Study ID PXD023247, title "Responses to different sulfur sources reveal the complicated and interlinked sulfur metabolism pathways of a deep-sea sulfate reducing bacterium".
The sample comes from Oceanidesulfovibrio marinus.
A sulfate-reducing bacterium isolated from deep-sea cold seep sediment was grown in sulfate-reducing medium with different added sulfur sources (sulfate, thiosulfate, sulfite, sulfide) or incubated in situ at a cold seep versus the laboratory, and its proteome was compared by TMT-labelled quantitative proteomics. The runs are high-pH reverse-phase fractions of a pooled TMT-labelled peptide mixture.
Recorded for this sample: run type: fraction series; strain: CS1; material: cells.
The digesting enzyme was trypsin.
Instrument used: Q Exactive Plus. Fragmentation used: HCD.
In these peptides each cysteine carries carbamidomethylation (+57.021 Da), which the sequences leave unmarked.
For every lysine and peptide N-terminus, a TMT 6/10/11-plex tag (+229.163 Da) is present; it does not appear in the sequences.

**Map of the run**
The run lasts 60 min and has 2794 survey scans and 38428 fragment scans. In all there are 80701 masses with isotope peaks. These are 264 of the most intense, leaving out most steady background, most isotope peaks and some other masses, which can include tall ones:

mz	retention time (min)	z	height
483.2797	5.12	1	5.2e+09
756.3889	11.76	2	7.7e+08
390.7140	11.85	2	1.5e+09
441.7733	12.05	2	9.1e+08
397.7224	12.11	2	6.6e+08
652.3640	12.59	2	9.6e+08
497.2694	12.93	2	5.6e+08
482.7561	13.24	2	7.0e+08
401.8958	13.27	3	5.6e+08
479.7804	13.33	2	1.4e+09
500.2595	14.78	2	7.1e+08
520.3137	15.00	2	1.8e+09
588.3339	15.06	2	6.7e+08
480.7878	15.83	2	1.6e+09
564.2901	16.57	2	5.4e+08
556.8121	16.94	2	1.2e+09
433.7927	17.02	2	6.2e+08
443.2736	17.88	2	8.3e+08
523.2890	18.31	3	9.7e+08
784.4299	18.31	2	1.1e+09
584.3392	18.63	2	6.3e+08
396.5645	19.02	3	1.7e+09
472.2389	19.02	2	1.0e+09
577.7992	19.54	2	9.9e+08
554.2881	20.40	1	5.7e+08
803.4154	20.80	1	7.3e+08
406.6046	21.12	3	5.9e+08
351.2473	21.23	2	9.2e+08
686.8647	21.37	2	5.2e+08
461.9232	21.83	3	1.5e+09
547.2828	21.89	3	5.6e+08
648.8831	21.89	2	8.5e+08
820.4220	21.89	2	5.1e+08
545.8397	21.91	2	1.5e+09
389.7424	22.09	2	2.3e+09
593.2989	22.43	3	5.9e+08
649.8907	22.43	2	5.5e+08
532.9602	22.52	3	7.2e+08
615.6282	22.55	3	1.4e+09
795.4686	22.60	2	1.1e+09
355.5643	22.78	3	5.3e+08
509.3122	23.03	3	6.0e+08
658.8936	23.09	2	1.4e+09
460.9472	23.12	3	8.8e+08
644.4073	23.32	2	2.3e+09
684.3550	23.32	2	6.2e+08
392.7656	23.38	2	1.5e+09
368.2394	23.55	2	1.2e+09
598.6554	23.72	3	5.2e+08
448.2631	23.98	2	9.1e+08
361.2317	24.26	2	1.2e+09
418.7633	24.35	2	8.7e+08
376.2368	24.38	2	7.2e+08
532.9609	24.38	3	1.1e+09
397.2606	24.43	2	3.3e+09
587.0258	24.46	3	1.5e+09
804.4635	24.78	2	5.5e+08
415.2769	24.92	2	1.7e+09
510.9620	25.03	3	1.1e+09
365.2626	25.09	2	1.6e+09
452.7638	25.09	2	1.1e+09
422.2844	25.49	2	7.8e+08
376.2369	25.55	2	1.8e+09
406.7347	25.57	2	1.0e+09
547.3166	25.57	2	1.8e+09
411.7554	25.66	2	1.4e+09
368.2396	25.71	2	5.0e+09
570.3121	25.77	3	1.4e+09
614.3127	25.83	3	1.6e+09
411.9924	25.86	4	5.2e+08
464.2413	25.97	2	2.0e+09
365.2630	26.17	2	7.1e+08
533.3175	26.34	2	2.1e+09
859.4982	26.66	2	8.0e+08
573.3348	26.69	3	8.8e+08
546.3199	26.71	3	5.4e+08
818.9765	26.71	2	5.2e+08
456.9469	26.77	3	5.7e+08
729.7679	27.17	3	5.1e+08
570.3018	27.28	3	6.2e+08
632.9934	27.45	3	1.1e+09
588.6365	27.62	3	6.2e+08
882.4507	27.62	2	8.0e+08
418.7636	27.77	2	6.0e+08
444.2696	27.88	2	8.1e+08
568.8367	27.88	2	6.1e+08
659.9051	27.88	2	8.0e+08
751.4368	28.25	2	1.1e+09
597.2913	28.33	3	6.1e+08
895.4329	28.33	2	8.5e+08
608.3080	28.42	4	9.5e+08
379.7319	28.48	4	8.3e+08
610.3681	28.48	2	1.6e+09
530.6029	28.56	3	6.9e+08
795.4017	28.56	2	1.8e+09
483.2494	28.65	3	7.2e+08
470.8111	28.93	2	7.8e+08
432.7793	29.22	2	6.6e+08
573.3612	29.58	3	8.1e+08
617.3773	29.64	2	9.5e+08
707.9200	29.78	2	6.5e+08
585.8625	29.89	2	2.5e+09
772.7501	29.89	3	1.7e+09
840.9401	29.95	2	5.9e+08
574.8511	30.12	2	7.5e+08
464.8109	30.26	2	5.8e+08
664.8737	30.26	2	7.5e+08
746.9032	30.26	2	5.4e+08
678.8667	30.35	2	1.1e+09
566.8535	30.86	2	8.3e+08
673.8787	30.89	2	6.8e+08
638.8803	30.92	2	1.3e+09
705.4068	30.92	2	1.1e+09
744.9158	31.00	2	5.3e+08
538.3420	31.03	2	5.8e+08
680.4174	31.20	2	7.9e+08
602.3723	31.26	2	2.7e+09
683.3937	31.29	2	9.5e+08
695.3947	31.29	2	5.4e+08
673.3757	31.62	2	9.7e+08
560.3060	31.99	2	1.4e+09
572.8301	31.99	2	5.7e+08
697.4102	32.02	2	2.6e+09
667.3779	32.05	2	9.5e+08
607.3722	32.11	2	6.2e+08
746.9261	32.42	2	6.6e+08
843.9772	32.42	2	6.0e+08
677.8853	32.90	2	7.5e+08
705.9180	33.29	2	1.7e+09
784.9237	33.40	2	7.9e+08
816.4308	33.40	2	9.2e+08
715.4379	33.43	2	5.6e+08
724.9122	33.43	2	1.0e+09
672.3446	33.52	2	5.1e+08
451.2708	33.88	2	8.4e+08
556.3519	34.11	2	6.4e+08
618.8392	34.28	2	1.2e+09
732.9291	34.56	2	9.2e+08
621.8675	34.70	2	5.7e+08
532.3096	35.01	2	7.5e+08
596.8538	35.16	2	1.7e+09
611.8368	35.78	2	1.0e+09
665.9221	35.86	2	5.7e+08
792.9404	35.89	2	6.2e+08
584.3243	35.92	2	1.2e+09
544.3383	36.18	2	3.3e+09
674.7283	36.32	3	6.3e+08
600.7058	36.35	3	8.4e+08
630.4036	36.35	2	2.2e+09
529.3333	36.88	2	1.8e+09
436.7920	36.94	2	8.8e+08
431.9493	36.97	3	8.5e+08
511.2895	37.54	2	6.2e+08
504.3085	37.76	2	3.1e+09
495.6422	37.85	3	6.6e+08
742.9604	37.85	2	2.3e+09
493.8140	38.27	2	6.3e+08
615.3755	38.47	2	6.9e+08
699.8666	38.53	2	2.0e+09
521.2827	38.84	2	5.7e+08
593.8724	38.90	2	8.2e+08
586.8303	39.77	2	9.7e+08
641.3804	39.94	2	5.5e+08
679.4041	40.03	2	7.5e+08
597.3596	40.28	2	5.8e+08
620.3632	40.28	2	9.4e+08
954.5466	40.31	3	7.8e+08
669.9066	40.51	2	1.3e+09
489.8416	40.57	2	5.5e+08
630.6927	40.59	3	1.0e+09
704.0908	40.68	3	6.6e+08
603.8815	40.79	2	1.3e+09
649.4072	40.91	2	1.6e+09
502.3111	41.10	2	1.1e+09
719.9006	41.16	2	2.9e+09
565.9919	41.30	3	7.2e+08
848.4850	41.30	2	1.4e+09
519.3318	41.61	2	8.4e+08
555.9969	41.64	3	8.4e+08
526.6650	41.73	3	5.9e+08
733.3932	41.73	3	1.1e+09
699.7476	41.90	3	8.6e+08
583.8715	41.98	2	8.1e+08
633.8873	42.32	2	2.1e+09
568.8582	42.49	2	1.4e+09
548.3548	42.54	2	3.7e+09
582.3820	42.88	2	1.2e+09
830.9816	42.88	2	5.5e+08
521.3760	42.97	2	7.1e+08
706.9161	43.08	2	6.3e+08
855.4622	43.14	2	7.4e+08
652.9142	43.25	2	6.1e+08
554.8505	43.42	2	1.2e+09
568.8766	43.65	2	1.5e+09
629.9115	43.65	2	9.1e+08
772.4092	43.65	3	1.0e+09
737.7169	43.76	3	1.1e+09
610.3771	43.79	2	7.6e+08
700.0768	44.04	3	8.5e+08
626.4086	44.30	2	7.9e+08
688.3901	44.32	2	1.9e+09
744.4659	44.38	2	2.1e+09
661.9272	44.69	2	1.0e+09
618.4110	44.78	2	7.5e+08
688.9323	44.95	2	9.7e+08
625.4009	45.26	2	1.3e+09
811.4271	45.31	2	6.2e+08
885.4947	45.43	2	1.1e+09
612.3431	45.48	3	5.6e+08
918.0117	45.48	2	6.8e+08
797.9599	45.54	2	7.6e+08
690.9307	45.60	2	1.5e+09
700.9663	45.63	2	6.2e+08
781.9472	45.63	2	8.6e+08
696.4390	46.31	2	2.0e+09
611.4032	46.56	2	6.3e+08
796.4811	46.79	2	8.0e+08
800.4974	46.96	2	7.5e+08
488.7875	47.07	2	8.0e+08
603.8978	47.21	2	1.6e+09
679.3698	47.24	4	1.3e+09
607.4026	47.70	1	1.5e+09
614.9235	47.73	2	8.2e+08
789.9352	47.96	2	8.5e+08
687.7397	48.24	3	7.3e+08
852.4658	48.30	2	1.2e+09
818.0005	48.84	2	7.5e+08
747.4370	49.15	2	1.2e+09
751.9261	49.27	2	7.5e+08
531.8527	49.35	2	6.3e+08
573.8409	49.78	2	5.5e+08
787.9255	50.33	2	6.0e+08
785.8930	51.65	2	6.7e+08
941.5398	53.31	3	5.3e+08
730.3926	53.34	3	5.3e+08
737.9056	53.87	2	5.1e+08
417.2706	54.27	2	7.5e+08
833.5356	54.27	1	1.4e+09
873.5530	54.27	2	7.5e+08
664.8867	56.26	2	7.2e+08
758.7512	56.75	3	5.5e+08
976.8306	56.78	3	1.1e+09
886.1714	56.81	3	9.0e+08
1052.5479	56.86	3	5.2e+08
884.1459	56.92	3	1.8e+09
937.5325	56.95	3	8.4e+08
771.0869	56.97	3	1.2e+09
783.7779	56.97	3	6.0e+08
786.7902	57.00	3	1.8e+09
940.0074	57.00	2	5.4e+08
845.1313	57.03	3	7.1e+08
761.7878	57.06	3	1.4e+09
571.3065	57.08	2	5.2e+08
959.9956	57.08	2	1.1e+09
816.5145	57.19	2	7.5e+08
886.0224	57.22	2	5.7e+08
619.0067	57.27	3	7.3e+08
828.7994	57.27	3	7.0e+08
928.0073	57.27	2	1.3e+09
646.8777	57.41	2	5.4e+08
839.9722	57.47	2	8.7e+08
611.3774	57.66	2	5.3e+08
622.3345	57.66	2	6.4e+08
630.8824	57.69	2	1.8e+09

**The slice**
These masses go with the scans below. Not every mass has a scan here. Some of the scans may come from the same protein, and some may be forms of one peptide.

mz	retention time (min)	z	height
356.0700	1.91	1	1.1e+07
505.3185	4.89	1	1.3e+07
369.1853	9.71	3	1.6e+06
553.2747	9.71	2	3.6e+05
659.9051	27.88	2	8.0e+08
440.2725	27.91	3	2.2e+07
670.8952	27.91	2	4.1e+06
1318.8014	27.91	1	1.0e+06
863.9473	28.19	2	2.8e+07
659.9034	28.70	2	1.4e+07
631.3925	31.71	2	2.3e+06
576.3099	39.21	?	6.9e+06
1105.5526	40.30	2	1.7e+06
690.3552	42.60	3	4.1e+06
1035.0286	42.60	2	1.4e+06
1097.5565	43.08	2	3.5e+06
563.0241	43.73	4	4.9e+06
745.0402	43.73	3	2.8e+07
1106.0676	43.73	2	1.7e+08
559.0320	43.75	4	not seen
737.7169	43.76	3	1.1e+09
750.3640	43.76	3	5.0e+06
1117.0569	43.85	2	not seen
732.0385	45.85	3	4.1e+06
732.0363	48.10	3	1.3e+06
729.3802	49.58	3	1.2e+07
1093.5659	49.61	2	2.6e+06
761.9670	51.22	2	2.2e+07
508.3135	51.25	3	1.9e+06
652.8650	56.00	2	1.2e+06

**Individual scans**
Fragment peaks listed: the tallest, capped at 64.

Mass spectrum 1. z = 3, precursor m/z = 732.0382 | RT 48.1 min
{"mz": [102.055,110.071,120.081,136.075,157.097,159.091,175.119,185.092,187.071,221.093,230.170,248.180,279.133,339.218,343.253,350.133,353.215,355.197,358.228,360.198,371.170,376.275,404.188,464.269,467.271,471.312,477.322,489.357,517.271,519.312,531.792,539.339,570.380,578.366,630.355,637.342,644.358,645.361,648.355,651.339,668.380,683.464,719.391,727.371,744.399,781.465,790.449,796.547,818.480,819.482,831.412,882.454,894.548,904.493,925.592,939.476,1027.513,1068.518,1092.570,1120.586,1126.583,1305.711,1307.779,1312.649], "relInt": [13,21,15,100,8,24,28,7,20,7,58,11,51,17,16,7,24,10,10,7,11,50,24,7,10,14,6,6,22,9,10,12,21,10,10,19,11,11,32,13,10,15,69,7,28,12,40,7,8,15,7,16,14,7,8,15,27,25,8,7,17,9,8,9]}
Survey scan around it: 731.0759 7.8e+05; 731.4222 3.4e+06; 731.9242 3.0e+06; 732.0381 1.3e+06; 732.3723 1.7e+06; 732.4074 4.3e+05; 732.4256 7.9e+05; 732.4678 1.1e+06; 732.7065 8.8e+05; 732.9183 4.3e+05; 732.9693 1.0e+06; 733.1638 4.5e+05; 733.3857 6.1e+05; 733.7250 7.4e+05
Leading candidate: AAFEAYGEVN[Ammonia-loss]SVNLINDR (likely)
From: RNA-binding protein (DQK91_13565, A0A6P1ZFQ6), if the peptide is right
Interpreted peaks: 102.055 Imm-E, 120.081 Imm-F, 136.075 Imm-Y, 175.119 y1, 230.170 cleaved tag, 350.133 YGE internal, 404.188 y3, 517.271 y4, 519.312 b3, 630.355 y5, 648.355 b4, 719.391 b5, 727.371 y6-NH3, 744.399 y6, 882.454 b6, 939.476 b7, 1027.513 y9, 1068.518 b8, 1126.583 y10, 1312.649 y12

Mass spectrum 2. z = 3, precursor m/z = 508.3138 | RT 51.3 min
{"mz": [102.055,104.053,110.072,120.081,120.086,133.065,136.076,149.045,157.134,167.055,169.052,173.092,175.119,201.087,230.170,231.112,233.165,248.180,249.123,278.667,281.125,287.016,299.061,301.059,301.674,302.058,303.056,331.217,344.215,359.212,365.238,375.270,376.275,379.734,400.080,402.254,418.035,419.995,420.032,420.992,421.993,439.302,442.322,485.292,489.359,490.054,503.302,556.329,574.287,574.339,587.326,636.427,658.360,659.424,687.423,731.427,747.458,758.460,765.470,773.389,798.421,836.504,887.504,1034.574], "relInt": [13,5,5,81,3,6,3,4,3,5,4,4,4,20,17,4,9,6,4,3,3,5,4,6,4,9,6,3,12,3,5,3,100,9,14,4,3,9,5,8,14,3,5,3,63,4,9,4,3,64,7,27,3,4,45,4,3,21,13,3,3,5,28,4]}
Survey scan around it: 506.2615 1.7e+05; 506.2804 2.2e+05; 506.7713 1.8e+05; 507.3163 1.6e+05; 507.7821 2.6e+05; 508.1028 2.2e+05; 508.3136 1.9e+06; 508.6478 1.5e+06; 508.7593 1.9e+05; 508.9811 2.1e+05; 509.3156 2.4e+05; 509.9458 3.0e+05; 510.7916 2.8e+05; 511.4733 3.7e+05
Leading candidate: TATALAEFLK (near certain)
From: TetR/AcrR family transcriptional regulator (DQK91_07375, A0A6P1ZKC0)
Interpreted peaks: 102.055 Imm-E, 120.081 Imm-F, 173.092 AT internal, 201.087 AE internal, 230.170 cleaved tag, 331.217 b1, 376.275 y1, 402.254 b2, 485.292 b3-H2O, 489.359 y2, 503.302 b3, 556.329 b4-H2O, 574.339 b4, 636.427 y3, 659.424 a5, 687.423 b5, 747.458 y4-H2O, 758.460 b6, 765.470 y4, 836.504 y5, 887.504 b7, 1034.574 b8

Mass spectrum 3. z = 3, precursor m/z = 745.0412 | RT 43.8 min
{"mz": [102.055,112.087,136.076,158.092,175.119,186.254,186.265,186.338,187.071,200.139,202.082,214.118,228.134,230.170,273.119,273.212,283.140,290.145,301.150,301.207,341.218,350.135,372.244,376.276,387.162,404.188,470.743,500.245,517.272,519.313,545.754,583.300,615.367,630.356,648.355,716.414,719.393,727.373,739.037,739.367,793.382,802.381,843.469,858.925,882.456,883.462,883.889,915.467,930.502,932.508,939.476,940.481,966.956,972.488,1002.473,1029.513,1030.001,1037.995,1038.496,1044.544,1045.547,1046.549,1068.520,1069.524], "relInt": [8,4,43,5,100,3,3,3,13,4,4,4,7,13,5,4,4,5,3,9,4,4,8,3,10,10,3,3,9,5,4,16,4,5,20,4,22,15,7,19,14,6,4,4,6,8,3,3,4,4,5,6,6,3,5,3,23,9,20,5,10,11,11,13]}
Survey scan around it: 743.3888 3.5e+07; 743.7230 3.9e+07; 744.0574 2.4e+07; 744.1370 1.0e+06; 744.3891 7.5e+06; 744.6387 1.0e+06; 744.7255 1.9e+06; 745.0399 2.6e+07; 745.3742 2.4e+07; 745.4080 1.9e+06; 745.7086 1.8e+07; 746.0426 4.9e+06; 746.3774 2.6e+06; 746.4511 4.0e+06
Leading candidate: unknown

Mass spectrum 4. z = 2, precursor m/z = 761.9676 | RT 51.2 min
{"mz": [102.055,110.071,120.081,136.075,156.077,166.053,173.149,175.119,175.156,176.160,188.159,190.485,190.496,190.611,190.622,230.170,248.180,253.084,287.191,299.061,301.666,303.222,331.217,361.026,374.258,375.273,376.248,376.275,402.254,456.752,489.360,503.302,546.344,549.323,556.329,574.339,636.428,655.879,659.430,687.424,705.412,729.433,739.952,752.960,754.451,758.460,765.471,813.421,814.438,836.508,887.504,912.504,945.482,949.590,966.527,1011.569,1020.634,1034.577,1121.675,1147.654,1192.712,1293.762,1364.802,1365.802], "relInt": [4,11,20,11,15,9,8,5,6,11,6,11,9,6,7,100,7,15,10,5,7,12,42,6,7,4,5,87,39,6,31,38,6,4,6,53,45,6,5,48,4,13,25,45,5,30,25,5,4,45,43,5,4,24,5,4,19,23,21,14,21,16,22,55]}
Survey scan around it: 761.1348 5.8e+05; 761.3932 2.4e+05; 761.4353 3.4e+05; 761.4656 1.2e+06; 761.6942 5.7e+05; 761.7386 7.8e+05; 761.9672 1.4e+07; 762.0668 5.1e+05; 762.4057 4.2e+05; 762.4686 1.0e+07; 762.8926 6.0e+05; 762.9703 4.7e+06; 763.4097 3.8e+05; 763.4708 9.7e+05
The same neutral mass as scan 2, in a different charge state and at about the same time. Shared peaks include that scan's b6, b7, b8, y1, y2, y3, y4 and y5.
Leading candidate: TATALAEFLK (near certain)
From: TetR/AcrR family transcriptional regulator (DQK91_07375, A0A6P1ZKC0)
Interpreted peaks: 102.055 Imm-E, 120.081 Imm-F, 230.170 cleaved tag, 303.222 a1, 331.217 b1, 374.258 a2, 376.275 y1, 402.254 b2, 489.360 y2, 503.302 b3, 546.344 a4, 556.329 b4-H2O, 574.339 b4, 636.428 y3, 659.430 a5, 687.424 b5, 752.960 precursor-H2O++, 758.460 b6, 765.471 y4, 836.508 y5, 887.504 b7, 949.590 y6, 1020.634 y7, 1034.577 b8, 1121.675 y8, 1147.654 b9, 1192.712 y9

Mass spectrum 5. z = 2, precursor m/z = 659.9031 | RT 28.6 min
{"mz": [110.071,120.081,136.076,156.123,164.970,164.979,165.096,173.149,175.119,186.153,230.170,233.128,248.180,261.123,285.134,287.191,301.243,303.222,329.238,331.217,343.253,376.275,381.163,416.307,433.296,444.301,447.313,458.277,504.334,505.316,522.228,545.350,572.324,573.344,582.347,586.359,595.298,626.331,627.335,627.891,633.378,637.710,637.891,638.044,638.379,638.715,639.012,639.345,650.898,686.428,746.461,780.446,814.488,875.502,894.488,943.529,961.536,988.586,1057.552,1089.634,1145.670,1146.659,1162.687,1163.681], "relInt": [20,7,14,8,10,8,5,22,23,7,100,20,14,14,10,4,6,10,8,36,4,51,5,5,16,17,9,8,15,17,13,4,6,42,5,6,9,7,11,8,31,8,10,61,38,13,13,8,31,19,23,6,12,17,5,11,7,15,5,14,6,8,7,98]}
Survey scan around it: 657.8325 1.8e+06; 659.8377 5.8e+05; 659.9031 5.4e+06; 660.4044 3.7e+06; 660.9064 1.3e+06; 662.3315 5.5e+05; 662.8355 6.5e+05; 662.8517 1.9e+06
Leading candidate: VEVVTEGK (likely); else TIEELQK (long shot)
More than one sequence is compatible with the scan.
From: Large ribosomal subunit protein bL19 (rplS, A0A6P1ZKP1), if the peptide is right
Interpreted peaks (top candidate): 230.170 cleaved tag, 301.243 a1, 329.238 b1, 376.275 y1, 433.296 y2, 458.277 b2, 650.898 precursor-H2O++, 943.529 b7

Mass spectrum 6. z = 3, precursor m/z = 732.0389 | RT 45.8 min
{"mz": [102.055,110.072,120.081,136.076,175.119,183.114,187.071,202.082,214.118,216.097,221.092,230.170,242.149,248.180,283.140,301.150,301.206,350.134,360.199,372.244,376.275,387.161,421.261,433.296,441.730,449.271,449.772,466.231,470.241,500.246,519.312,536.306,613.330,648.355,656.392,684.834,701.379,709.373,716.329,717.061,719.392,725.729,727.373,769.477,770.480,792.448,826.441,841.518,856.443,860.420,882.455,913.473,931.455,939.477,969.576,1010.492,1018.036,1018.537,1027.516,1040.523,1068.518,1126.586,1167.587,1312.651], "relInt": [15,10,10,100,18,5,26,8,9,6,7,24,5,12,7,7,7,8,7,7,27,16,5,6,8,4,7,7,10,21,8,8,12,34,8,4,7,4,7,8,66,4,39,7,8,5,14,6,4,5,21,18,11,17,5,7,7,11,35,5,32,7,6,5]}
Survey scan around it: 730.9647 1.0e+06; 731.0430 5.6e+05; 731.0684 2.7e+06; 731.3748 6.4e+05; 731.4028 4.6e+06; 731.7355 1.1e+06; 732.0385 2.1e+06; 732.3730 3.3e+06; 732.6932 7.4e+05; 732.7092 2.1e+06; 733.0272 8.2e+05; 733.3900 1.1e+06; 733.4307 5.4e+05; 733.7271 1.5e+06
Leading candidate: AAFEAYGEVNSVNLIN[Ammonia-loss]DR (likely)
From: RNA-binding protein (DQK91_13565, A0A6P1ZFQ6), if the peptide is right
Interpreted peaks: 102.055 Imm-E, 120.081 Imm-F, 136.076 Imm-Y, 175.119 y1, 187.071 GE internal, 202.082 NS internal, 214.118 VN internal, 221.092 YG internal, 230.170 cleaved tag, 283.140 VNS-H2O internal, 301.150 VNS internal, 301.206 b1, 350.134 YGE internal, 372.244 b2, 387.161 y3, 500.246 y4, 519.312 b3, 613.330 y5, 648.355 b4, 701.379 b5-H2O, 719.392 b5, 727.373 y6, 826.441 y7, 882.455 b6, 913.473 y8, 939.477 b7, 1010.492 y9-NH3, 1027.516 y9, 1040.523 a8, 1068.518 b8, 1126.586 y10, 1167.587 b9, 1312.651 y12

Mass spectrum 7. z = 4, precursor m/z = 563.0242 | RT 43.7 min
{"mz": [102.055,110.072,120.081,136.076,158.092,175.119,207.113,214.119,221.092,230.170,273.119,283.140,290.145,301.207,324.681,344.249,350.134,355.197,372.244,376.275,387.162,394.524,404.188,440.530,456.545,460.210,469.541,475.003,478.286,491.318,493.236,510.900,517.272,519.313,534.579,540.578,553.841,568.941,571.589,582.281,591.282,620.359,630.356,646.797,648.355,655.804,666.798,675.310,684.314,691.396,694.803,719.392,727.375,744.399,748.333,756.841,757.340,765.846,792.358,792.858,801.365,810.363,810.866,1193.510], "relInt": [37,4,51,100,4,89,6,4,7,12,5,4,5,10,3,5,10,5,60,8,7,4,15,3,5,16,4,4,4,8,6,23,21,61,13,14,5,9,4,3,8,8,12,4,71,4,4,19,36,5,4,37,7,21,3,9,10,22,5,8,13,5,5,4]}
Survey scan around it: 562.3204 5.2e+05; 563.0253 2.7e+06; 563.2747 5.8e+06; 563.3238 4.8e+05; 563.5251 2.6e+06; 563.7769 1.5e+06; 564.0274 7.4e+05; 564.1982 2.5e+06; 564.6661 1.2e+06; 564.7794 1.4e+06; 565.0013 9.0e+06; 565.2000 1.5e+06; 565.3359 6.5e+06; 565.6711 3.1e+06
Leading candidate: AAFEAYGEVNSVNLINDR, carrying a calcium ion in place of two protons (+37.947 Da) at an undetermined site (very likely)
From: RNA-binding protein (DQK91_13565, A0A6P1ZFQ6)
Interpreted peaks: 102.055 Imm-E, 120.081 Imm-F, 136.076 Imm-Y, 158.092 y1-NH3, 175.119 y1, 214.119 VN internal, 221.092 YG internal, 230.170 cleaved tag, 273.119 y2-NH3, 290.145 y2, 301.207 b1, 344.249 a2, 372.244 b2, 387.162 y3-NH3, 404.188 y3, 491.318 a3, 517.272 y4, 519.313 b3, 620.359 a4, 630.356 y5, 646.797 y11-H2O++, 648.355 b4, 655.804 y11++, 675.310 y12-H2O++, 684.314 y12++, 691.396 a5, 719.392 b5, 727.375 y6-NH3, 744.399 y6, 756.841 y13-H2O++, 757.340 y13-NH3++, 765.846 y13++, 792.358 y14-H2O++, 792.858 y14-NH3++, 801.365 y14++

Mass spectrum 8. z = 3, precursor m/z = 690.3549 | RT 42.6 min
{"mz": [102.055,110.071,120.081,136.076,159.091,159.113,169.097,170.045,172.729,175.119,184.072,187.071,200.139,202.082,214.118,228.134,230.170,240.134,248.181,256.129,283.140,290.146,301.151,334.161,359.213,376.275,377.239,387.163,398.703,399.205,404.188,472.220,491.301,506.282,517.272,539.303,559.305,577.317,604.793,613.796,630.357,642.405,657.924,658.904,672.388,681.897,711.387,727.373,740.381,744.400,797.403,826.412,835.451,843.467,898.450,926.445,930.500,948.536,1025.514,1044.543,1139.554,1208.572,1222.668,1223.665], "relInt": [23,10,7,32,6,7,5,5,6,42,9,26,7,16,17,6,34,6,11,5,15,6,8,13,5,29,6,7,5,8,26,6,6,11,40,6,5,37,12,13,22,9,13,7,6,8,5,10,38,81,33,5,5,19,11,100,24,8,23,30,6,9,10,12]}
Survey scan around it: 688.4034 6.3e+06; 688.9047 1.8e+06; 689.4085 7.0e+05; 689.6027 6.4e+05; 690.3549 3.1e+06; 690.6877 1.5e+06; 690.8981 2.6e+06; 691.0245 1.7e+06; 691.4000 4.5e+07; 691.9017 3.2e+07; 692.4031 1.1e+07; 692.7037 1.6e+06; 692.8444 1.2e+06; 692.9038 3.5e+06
Against scan 7, this peptide measures about 180.02 Da lighter. Recurring here: scan 7's y1, y2, y3, y4, y5 and y6.
Leading candidate: FEAYGEVNSVNLINDR (near certain)
From: RNA-binding protein (DQK91_13565, A0A6P1ZFQ6)
Interpreted peaks: 102.055 Imm-E, 120.081 Imm-F, 136.076 Imm-Y, 175.119 y1, 184.072 NS-H2O internal, 187.071 GE internal, 200.139 NL-CO internal, 202.082 NS internal, 214.118 VN internal, 228.134 NL internal, 230.170 cleaved tag, 283.140 VNS-H2O internal, 290.146 y2, 301.151 VNS internal, 377.239 b1, 387.163 y3-NH3, 404.188 y3, 506.282 b2, 517.272 y4, 559.305 b3-H2O, 577.317 b3, 630.357 y5, 727.373 y6-NH3, 740.381 b4, 744.400 y6, 797.403 b5, 843.467 y7, 898.450 a6, 926.445 b6, 930.500 y8, 1025.514 b7, 1044.543 y9, 1139.554 b8, 1208.572 b9-H2O

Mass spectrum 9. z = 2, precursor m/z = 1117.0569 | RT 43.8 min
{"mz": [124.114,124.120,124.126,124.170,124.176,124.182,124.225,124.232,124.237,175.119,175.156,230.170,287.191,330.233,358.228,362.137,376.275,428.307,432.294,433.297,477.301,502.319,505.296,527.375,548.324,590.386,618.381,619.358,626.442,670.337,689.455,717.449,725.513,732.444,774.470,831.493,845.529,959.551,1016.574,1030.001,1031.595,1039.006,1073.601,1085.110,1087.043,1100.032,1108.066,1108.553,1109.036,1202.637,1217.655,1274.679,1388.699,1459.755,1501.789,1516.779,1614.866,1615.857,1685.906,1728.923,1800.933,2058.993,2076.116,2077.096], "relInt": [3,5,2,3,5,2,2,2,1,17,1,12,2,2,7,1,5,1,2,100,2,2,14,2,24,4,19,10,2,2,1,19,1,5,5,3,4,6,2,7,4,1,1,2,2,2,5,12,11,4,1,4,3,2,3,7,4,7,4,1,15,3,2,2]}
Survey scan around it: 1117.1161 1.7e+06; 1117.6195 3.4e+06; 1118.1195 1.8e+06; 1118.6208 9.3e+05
Leading candidate: AAFEAYGEVNSVNLINDR + a sodium ion in place of a proton (+21.982 Da) (site open) (toss-up)
From: RNA-binding protein (DQK91_13565, A0A6P1ZFQ6), if the peptide is right
Interpreted peaks: 175.119 y1, 230.170 cleaved tag, 1108.066 precursor-H2O++, 1108.553 precursor-NH3++, 2058.993 b17

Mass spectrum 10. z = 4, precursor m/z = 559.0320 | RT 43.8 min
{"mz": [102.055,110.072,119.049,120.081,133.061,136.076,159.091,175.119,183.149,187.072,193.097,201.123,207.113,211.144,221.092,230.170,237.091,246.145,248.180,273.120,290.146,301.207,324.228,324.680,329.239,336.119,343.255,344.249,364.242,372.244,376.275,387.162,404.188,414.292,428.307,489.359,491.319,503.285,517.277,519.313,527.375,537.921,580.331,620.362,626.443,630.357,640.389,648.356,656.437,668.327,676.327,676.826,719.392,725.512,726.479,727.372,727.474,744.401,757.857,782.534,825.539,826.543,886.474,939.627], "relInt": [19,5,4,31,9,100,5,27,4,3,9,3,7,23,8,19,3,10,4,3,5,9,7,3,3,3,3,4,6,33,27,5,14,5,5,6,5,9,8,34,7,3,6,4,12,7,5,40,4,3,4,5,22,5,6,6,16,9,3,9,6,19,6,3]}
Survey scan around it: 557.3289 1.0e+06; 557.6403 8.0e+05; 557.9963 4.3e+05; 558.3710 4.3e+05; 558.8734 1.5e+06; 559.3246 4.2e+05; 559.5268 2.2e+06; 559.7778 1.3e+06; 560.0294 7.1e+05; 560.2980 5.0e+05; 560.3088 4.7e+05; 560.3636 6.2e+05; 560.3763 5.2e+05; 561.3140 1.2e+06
Compared with scan 7, the neutral mass is about 15.97 Da lighter. Recurring here: scan 7's b4, b5, y1, y2, y3, y4, y5 and y6. Moved by the same mass, divided by the ion's charge: that scan's y12++ to 676.327, y13++ to 757.857.
Leading candidate: AAFEAYGEVNSVNLINDR and a sodium ion in place of a proton (+21.982 Da), position not fixed by the fragments (very likely)
From: RNA-binding protein (DQK91_13565, A0A6P1ZFQ6)
Interpreted peaks: 102.055 Imm-E, 120.081 Imm-F, 136.076 Imm-Y, 175.119 y1, 193.097 YG-CO internal, 221.092 YG internal, 230.170 cleaved tag, 273.120 y2-NH3, 290.146 y2, 301.207 b1, 344.249 a2, 372.244 b2, 387.162 y3-NH3, 404.188 y3, 491.319 a3, 517.277 y4, 519.313 b3, 620.362 a4, 630.357 y5, 648.356 b4, 676.327 y12++, 676.826 y12++ M+1, 719.392 b5, 727.372 y6-NH3, 744.401 y6, 757.857 y13++

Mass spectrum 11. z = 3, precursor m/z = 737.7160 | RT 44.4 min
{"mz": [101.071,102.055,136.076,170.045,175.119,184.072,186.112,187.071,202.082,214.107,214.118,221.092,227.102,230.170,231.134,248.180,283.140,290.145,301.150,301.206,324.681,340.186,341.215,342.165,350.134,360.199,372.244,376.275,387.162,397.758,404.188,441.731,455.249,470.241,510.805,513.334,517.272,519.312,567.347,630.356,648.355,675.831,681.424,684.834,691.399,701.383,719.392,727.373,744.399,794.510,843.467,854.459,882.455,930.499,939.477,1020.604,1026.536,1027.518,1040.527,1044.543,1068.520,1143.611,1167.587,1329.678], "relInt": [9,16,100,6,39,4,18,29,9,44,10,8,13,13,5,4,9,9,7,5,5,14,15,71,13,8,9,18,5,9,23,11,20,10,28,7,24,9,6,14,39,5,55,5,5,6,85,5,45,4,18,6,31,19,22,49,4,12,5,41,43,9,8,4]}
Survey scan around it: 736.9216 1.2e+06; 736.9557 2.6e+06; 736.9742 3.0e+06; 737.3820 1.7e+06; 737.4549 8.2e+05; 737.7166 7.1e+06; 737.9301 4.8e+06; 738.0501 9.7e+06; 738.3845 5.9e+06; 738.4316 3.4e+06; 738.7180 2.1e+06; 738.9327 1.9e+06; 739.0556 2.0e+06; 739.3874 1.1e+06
Against scan 10, the neutral mass is about 21.97 Da lighter. Shared peaks include scan 10's b4, b5, y1, y2, y3, y4, y5 and y6.
Leading candidate: AAFEAYGEVNSVNLINDR (near certain)
From: RNA-binding protein (DQK91_13565, A0A6P1ZFQ6)
Interpreted peaks: 102.055 Imm-E, 136.076 Imm-Y, 175.119 y1, 184.072 NS-H2O internal, 187.071 GE internal, 202.082 NS internal, 214.118 VN internal, 221.092 YG internal, 230.170 cleaved tag, 283.140 VNS-H2O internal, 290.145 y2, 301.150 VNS internal, 301.206 b1, 341.215 NLI internal, 350.134 YGE internal, 372.244 b2, 387.162 y3-NH3, 404.188 y3, 517.272 y4, 519.312 b3, 630.356 y5, 648.355 b4, 691.399 a5, 701.383 b5-H2O, 719.392 b5, 727.373 y6-NH3, 744.399 y6, 843.467 y7, 854.459 a6, 882.455 b6, 930.499 y8, 939.477 b7, 1026.536 y9-H2O, 1027.518 y9-NH3, 1040.527 a8, 1044.543 y9, 1068.520 b8, 1143.611 y10, 1167.587 b9, 1329.678 y12

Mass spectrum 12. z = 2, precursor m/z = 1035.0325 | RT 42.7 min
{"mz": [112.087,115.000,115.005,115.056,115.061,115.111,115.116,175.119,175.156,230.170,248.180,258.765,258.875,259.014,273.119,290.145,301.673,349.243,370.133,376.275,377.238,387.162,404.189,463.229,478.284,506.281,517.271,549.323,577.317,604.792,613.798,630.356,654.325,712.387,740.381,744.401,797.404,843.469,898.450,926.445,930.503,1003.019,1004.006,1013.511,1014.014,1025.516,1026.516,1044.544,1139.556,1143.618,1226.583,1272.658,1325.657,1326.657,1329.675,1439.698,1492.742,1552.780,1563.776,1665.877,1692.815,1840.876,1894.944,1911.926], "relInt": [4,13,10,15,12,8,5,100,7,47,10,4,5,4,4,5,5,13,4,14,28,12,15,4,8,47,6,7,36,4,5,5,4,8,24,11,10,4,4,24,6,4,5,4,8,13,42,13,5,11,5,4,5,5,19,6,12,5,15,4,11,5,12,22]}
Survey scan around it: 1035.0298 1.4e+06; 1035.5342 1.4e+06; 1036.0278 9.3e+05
Same neutral mass as scan 8, in a different charge state and at about the same time. Shared peaks include that scan's y2, y3, y4, y5, y6, y7, y8 and y9.
Leading candidate: FEAYGEVNSVNLINDR (near certain)
From: RNA-binding protein (DQK91_13565, A0A6P1ZFQ6)
Interpreted peaks: 112.087 Imm-R-NH3, 175.119 y1, 230.170 cleaved tag, 273.119 y2-NH3, 290.145 y2, 349.243 a1, 377.238 b1, 387.162 y3-NH3, 404.189 y3, 478.284 a2, 506.281 b2, 517.271 y4, 549.323 a3, 577.317 b3, 630.356 y5, 712.387 a4, 740.381 b4, 744.401 y6, 797.404 b5, 843.469 y7, 898.450 a6, 926.445 b6, 930.503 y8, 1025.516 b7, 1026.516 precursor-NH3++, 1044.544 y9, 1139.556 b8, 1143.618 y10, 1226.583 b9, 1272.658 y11, 1325.657 b10, 1326.657 b10 M+1, 1329.675 y12, 1439.698 b11, 1492.742 y13, 1552.780 b12, 1563.776 y14, 1665.877 b13, 1692.815 y15, 1894.944 b15

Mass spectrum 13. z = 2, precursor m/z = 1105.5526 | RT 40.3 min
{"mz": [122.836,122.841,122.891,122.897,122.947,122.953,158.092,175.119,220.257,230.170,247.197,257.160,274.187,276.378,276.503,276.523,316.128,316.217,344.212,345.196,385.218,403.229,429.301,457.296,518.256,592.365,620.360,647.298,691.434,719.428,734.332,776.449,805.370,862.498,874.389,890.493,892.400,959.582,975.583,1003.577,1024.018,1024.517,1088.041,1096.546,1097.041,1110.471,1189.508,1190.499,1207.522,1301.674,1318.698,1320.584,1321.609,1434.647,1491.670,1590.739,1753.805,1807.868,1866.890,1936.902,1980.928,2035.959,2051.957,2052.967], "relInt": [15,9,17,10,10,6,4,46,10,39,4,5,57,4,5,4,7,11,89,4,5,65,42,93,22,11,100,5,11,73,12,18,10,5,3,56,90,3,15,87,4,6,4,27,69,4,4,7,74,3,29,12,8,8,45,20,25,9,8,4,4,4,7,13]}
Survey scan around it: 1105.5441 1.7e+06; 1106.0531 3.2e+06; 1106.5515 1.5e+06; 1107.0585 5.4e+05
Leading candidate: NIYVGNLPW[Dioxidation]SASEDEVR (very likely)
From: RNA-binding protein (DQK91_13565, A0A6P1ZFQ6)
Interpreted peaks: 158.092 y1-NH3, 175.119 y1, 230.170 cleaved tag, 257.160 y2-NH3, 274.187 y2, 316.128 PW[Dioxidation] internal, 316.217 a1, 344.212 b1, 385.218 y3-H2O, 403.229 y3, 429.301 a2, 457.296 b2, 518.256 y4, 592.365 a3, 620.360 b3, 647.298 y5, 691.434 a4, 719.428 b4, 734.332 y6, 776.449 b5, 805.370 y7, 862.498 a6, 874.389 y8-H2O, 890.493 b6, 892.400 y8, 975.583 a7, 1003.577 b7, 1096.546 precursor-H2O++, 1097.041 precursor-NH3++, 1110.471 y9, 1189.508 y10-H2O, 1190.499 y10-NH3, 1207.522 y10, 1301.674 b9-NH3, 1318.698 b9, 1434.647 y12, 1491.670 y13, 1590.739 y14, 1753.805 y15, 1807.868 b14, 1866.890 y16, 1936.902 b15

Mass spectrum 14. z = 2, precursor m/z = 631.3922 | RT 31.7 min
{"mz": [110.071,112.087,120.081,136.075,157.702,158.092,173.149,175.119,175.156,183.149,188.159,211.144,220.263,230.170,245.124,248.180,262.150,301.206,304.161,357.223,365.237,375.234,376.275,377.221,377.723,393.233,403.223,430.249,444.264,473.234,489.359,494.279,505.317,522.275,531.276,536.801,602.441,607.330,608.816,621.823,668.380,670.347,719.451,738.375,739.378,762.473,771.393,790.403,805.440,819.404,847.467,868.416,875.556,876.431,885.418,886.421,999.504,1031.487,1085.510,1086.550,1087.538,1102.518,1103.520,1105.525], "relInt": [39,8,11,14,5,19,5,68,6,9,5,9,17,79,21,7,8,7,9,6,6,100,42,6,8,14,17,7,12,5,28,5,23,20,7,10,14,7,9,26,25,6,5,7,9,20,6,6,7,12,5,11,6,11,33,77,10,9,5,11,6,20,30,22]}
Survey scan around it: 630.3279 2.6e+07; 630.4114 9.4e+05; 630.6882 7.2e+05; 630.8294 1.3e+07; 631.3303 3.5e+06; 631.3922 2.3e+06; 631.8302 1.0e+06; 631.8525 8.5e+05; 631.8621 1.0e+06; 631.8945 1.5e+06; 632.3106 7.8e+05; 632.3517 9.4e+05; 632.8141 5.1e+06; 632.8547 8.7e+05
Leading candidate: ALETEIK (very likely)
From: CYTH domain-containing protein (E8L03_04775, A0ABX6NCF6)
Interpreted peaks: 230.170 cleaved tag, 301.206 b1, 376.275 y1, 489.359 y2, 719.451 y4

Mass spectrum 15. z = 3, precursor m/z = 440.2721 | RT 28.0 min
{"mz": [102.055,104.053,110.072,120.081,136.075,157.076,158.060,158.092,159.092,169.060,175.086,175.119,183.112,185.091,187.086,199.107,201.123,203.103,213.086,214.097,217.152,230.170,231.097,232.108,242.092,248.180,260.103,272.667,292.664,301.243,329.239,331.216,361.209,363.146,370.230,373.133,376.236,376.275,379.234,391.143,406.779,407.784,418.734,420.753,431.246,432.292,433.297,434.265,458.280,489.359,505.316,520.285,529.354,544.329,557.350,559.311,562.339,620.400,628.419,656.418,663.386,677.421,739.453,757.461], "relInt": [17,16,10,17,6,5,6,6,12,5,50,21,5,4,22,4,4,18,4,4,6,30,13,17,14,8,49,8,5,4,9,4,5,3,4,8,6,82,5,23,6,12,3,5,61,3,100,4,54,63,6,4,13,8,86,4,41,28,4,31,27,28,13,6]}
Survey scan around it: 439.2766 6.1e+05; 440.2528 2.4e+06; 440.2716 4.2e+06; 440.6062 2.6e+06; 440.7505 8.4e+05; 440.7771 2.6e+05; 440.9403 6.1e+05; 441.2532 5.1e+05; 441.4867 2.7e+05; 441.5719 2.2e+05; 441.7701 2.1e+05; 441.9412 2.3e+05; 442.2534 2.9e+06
Leading candidate: VEVVTEGK (near certain)
From: Large ribosomal subunit protein bL19 (rplS, A0A6P1ZKP1)
Interpreted peaks: 102.055 Imm-E, 183.112 VT-H2O internal, 201.123 VT internal, 203.103 TE-CO internal, 213.086 TE-H2O internal, 217.152 y2++, 230.170 cleaved tag, 231.097 TE internal, 272.667 y3-H2O++, 301.243 a1, 329.239 b1, 376.275 y1, 433.297 y2, 434.265 precursor-H2O+++, 458.280 b2, 529.354 a3, 544.329 y3-H2O, 557.350 b3, 562.339 y3, 628.419 a4, 656.418 b4, 663.386 y4, 739.453 b5-H2O, 757.461 b5

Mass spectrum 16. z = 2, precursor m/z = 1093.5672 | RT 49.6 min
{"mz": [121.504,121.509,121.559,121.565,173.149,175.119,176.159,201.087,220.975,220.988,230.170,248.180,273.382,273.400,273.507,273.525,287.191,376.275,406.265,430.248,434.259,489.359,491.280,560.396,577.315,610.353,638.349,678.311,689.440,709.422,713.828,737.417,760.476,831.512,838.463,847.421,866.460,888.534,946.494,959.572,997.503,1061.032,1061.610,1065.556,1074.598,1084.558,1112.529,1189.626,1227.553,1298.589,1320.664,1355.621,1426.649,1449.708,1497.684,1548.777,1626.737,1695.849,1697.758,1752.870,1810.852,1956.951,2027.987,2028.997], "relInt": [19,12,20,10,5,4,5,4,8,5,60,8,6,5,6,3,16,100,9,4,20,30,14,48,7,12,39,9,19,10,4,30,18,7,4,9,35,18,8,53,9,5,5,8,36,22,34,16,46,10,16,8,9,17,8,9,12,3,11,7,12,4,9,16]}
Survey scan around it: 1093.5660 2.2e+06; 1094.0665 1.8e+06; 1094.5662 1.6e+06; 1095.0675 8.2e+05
Leading candidate: GFGFVEMDDAGAAEAIK (near certain)
From: RNA-binding protein (DQK91_13565, A0A6P1ZFQ6)
Interpreted peaks: 201.087 AE internal, 230.170 cleaved tag, 287.191 b1, 376.275 y1, 406.265 a2, 434.259 b2, 489.359 y2, 491.280 b3, 560.396 y3, 610.353 a4, 638.349 b4, 689.440 y4, 709.422 a5, 737.417 b5, 760.476 y5, 831.512 y6, 838.463 a6, 866.460 b6, 888.534 y7, 959.572 y8, 997.503 b7, 1074.598 y9, 1084.558 precursor-H2O++, 1112.529 b8, 1189.626 y10, 1227.553 b9, 1298.589 b10, 1320.664 y11, 1355.621 b11, 1426.649 b12, 1449.708 y12, 1497.684 b13, 1548.777 y13, 1626.737 b14, 1695.849 y14, 1697.758 b15, 1752.870 y15, 1810.852 b16

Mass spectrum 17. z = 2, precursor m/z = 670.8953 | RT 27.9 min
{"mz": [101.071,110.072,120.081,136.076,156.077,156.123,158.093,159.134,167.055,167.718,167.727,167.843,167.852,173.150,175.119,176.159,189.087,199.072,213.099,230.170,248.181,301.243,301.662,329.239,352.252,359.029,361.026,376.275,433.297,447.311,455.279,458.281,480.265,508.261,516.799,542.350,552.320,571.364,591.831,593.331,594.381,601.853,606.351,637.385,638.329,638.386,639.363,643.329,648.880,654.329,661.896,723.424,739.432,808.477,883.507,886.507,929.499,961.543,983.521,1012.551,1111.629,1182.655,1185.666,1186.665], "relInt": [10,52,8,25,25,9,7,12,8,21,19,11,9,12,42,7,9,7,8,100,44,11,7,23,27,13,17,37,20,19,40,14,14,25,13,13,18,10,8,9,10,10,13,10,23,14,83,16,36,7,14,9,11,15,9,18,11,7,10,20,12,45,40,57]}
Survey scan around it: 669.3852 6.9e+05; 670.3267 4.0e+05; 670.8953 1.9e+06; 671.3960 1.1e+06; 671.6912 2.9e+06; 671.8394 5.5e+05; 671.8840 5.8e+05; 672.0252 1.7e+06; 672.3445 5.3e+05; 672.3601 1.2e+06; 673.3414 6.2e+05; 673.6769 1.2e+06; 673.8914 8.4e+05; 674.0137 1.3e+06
Leading candidate: VEVVTEGK, carrying a sodium ion in place of a proton (+21.982 Da) at an undetermined site (toss-up)
From: Large ribosomal subunit protein bL19 (rplS, A0A6P1ZKP1), if the peptide is right
Interpreted peaks: 230.170 cleaved tag, 301.243 a1, 329.239 b1, 376.275 y1, 433.297 y2, 458.281 b2, 883.507 y6, 1012.551 y7

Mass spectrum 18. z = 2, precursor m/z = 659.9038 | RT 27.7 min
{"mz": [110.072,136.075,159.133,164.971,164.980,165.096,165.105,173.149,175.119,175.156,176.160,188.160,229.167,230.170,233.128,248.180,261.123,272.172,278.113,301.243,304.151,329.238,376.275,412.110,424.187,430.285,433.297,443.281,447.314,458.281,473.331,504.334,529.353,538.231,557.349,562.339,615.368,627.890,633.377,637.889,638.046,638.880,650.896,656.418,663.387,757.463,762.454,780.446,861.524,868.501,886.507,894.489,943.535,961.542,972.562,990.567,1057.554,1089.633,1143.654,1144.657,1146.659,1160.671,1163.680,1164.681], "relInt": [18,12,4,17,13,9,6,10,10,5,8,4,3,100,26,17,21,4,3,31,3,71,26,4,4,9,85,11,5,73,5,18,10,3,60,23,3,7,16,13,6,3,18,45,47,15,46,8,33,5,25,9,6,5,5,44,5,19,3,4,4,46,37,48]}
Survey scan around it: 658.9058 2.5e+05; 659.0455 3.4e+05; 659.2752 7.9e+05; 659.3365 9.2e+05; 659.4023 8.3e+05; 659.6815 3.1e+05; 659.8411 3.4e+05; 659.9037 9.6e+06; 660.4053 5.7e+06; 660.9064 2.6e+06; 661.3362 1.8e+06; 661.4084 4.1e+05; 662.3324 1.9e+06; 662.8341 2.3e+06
The same neutral mass as scan 15, at another charge and at about the same time. The peaks in common include that scan's b2, b3, b4, b5, y1, y2, y3 and y4.
Leading candidate: VEVVTEGK (near certain)
From: Large ribosomal subunit protein bL19 (rplS, A0A6P1ZKP1)
Interpreted peaks: 230.170 cleaved tag, 301.243 a1, 329.238 b1, 376.275 y1, 430.285 a2, 433.297 y2, 458.281 b2, 529.353 a3, 557.349 b3, 562.339 y3, 650.896 precursor-H2O++, 656.418 b4, 663.387 y4, 757.463 b5, 762.454 y5, 861.524 y6, 868.501 b6-H2O, 886.507 b6, 943.535 b7, 972.562 y7-H2O, 990.567 y7

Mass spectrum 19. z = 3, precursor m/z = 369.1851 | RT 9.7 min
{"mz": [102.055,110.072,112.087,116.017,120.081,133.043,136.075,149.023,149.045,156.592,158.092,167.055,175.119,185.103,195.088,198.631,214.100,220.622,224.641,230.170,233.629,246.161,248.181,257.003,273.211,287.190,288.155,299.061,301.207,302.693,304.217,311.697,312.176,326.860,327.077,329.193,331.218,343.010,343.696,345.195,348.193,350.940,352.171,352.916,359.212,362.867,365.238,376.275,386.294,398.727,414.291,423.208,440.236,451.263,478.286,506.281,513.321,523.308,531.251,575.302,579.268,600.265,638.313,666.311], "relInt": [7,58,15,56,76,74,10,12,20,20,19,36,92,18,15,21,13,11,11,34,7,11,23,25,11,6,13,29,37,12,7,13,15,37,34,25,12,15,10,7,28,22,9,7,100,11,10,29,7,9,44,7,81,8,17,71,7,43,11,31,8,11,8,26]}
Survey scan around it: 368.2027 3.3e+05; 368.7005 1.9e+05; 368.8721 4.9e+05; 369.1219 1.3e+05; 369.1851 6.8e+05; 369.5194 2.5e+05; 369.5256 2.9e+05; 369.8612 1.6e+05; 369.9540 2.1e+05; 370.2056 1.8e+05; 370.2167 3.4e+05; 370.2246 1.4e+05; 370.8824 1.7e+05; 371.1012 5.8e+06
Leading candidate: EFCAGHR (near certain)
From: Uncharacterized protein (DQK91_15605, A0A6P1ZDG9)
Interpreted peaks: 102.055 Imm-E, 110.072 Imm-H, 112.087 Imm-R-NH3, 120.081 Imm-F, 133.043 Imm-C(cam), 156.592 y2++, 158.092 y1-NH3, 175.119 y1, 185.103 y3++, 195.088 GH internal, 220.622 y4++, 230.170 cleaved tag, 312.176 y2, 331.218 a1, 352.171 y3-NH3, 359.212 b1, 423.208 y4-NH3, 440.236 y4, 478.286 a2, 506.281 b2, 600.265 y5, 638.313 a3, 666.311 b3

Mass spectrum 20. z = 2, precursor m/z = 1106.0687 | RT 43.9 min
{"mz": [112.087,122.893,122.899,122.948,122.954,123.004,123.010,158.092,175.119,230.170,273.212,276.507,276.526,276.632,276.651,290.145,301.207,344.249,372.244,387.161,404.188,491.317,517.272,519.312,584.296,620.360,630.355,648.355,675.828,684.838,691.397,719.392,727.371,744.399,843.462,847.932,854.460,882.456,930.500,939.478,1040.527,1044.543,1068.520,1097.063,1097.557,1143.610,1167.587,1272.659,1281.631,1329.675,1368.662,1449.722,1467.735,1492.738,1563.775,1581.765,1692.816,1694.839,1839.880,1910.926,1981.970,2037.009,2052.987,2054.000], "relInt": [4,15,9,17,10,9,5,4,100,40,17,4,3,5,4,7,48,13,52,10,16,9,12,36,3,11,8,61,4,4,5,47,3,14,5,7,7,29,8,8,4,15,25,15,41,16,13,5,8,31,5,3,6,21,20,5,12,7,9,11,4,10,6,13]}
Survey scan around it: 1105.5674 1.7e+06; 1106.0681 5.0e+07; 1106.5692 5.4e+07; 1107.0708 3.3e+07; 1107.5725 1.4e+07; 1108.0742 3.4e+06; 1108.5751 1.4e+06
The same neutral mass as scan 11, at another charge and at about the same time. The peaks in common include scan 11's y4, y5, y6, y7, y8, y9, y10 and y12.
Leading candidate: AAFEAYGEVNSVNLINDR (near certain)
From: RNA-binding protein (DQK91_13565, A0A6P1ZFQ6)
Interpreted peaks: 112.087 Imm-R-NH3, 158.092 y1-NH3, 175.119 y1, 230.170 cleaved tag, 273.212 a1, 290.145 y2, 301.207 b1, 344.249 a2, 372.244 b2, 387.161 y3-NH3, 404.188 y3, 491.317 a3, 517.272 y4, 519.312 b3, 620.360 a4, 630.355 y5, 648.355 b4, 691.397 a5, 719.392 b5, 727.371 y6-NH3, 744.399 y6, 843.462 y7, 854.460 a6, 882.456 b6, 930.500 y8, 939.478 b7, 1040.527 a8, 1044.543 y9, 1068.520 b8, 1097.063 precursor-H2O++, 1097.557 precursor-NH3++, 1143.610 y10, 1167.587 b9, 1272.659 y11, 1281.631 b10, 1329.675 y12, 1368.662 b11, 1449.722 b12-H2O, 1467.735 b12, 1492.738 y13, 1563.775 y14, 1581.765 b13, 1692.816 y15, 1839.880 y16, 1910.926 y17, 2037.009 b17

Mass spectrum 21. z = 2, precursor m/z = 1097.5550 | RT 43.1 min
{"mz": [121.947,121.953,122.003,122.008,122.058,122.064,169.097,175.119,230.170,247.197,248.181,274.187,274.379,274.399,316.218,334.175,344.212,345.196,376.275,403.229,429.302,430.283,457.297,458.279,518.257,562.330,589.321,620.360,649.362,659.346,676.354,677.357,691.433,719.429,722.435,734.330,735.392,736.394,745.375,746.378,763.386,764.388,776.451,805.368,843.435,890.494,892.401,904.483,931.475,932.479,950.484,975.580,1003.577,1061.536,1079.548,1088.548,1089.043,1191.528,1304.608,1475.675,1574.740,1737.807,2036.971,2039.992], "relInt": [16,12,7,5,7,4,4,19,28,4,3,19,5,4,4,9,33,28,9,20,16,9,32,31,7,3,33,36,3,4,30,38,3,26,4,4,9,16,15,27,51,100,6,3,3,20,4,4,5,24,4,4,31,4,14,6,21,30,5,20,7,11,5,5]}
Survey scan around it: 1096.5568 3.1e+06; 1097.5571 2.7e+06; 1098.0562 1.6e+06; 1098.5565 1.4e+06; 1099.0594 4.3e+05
Relative to scan 13, the neutral mass is about 16.00 Da lighter. Shared peaks include that scan's b7, y1, y2, y3, y4, y6, y7 and y8. Moved by the same mass: that scan's y10 to 1191.528, y13 to 1475.675, y14 to 1574.740, y15 to 1737.807.
Leading candidate: NIYVGNLPW[Oxidation]SASEDEVR (likely)
From: RNA-binding protein (DQK91_13565, A0A6P1ZFQ6), if the peptide is right
Interpreted peaks: 175.119 y1, 230.170 cleaved tag, 274.187 y2, 316.218 a1, 344.212 b1, 403.229 y3, 429.302 a2, 457.297 b2, 518.257 y4, 620.360 b3, 691.433 a4, 719.429 b4, 734.330 y6, 776.451 b5, 805.368 y7, 890.494 b6, 892.401 y8, 975.580 a7, 1003.577 b7, 1088.548 precursor-H2O++, 1089.043 precursor-NH3++, 1191.528 y10, 1304.608 y11, 1475.675 y13, 1574.740 y14, 1737.807 y15

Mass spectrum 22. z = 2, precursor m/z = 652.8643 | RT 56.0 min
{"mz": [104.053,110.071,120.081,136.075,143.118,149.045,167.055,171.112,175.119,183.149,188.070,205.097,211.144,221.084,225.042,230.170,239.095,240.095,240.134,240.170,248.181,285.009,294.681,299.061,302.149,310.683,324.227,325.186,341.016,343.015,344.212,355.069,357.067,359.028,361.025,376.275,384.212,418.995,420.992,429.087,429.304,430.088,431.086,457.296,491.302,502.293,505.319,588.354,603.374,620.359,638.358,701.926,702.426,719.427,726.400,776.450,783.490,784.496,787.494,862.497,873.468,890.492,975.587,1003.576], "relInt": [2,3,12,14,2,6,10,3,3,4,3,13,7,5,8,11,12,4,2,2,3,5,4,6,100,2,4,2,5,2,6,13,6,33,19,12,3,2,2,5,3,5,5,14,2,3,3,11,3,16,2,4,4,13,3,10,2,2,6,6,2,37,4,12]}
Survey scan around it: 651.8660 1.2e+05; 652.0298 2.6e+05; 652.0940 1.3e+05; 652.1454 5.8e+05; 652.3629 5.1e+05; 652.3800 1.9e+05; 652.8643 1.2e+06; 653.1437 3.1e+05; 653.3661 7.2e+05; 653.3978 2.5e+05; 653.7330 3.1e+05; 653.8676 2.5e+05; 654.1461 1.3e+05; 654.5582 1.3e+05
Compared with scan 13, the neutral mass is about 905.38 Da lighter. Shared peaks include scan 13's b1, b2, b3, b4, b5, b6 and b7. Shifted by that mass: scan 13's y9 to 205.097 (y1 here), y10 to 302.149 (y2 here).
Leading candidate: NIYVGNLPW (near certain)
From: RNA-binding protein (DQK91_13565, A0A6P1ZFQ6)
Interpreted peaks: 136.075 Imm-Y, 183.149 LP-CO internal, 205.097 y1, 211.144 LP internal, 230.170 cleaved tag, 302.149 y2, 325.186 NLP internal, 344.212 b1, 429.304 a2, 457.296 b2, 620.359 b3, 719.427 b4, 776.450 b5, 862.497 a6, 873.468 b6-NH3, 890.492 b6, 975.587 a7, 1003.576 b7

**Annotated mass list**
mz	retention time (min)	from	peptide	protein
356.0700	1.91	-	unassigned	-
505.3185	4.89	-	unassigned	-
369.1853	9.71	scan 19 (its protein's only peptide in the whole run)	EFCAGHR	Uncharacterized protein (A0A6P1ZDG9) (rests on one peptide)
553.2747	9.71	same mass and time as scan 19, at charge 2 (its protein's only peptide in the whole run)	EFCAGHR	Uncharacterized protein (A0A6P1ZDG9) (rests on one peptide)
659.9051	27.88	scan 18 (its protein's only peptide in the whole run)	VEVVTEGK	rplS (rests on one peptide)
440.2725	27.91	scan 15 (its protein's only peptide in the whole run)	VEVVTEGK	rplS (rests on one peptide)
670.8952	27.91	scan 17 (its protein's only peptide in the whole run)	VEVVTEGK, carrying a sodium ion in place of a proton (+21.982 Da) at an undetermined site (only a guess)	rplS, if the peptide is right (rests on one peptide)
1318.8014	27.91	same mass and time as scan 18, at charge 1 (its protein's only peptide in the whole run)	VEVVTEGK	rplS (rests on one peptide)
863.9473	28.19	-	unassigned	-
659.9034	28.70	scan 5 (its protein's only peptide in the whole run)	VEVVTEGK (uncertain)	rplS, if the peptide is right (rests on one peptide)
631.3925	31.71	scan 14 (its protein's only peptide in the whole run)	ALETEIK	CYTH domain-containing protein (A0ABX6NCF6) (rests on one peptide)
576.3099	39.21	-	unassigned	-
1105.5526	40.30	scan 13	NIYVGNLPW[Dioxidation]SASEDEVR	RNA-binding protein (A0A6P1ZFQ6)
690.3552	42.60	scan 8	FEAYGEVNSVNLINDR	RNA-binding protein (A0A6P1ZFQ6)
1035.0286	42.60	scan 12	FEAYGEVNSVNLINDR	RNA-binding protein (A0A6P1ZFQ6)
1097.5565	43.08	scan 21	NIYVGNLPW[Oxidation]SASEDEVR (uncertain)	RNA-binding protein (A0A6P1ZFQ6), if the peptide is right
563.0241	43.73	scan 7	AAFEAYGEVNSVNLINDR with a calcium ion in place of two protons (+37.947 Da) (unlocalised)	RNA-binding protein (A0A6P1ZFQ6)
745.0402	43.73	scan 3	unassigned	-
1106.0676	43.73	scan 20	AAFEAYGEVNSVNLINDR	RNA-binding protein (A0A6P1ZFQ6)
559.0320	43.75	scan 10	AAFEAYGEVNSVNLINDR and a sodium ion in place of a proton (+21.982 Da), position not fixed by the fragments	RNA-binding protein (A0A6P1ZFQ6)
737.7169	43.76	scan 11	AAFEAYGEVNSVNLINDR	RNA-binding protein (A0A6P1ZFQ6)
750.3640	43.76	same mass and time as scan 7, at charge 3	AAFEAYGEVNSVNLINDR with a calcium ion in place of two protons (+37.947 Da); the site is not settled	RNA-binding protein (A0A6P1ZFQ6)
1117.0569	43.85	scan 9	AAFEAYGEVNSVNLINDR and a sodium ion in place of a proton (+21.982 Da), position not fixed by the fragments (only a guess)	RNA-binding protein (A0A6P1ZFQ6), if the peptide is right
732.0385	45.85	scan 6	AAFEAYGEVNSVNLIN[Ammonia-loss]DR (uncertain)	RNA-binding protein (A0A6P1ZFQ6), if the peptide is right
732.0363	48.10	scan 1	AAFEAYGEVN[Ammonia-loss]SVNLINDR (uncertain)	RNA-binding protein (A0A6P1ZFQ6), if the peptide is right
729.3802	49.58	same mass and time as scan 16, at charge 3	GFGFVEMDDAGAAEAIK	RNA-binding protein (A0A6P1ZFQ6)
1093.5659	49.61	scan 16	GFGFVEMDDAGAAEAIK	RNA-binding protein (A0A6P1ZFQ6)
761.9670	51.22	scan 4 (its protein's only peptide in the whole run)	TATALAEFLK	TetR/AcrR family transcriptional regulator (A0A6P1ZKC0) (rests on one peptide)
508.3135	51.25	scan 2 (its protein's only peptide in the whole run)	TATALAEFLK	TetR/AcrR family transcriptional regulator (A0A6P1ZKC0) (rests on one peptide)
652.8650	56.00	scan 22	NIYVGNLPW	RNA-binding protein (A0A6P1ZFQ6)

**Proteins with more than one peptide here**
- Scans 7, 8, 10, 11, 12, 13, 16, 20 and 22: 5 peptides of RNA-binding protein (DQK91_13565, A0A6P1ZFQ6). These scans cover residues 4-38 and 45-61 of its 87 residues. Scans 1, 6, 9 and 21 may belong here too.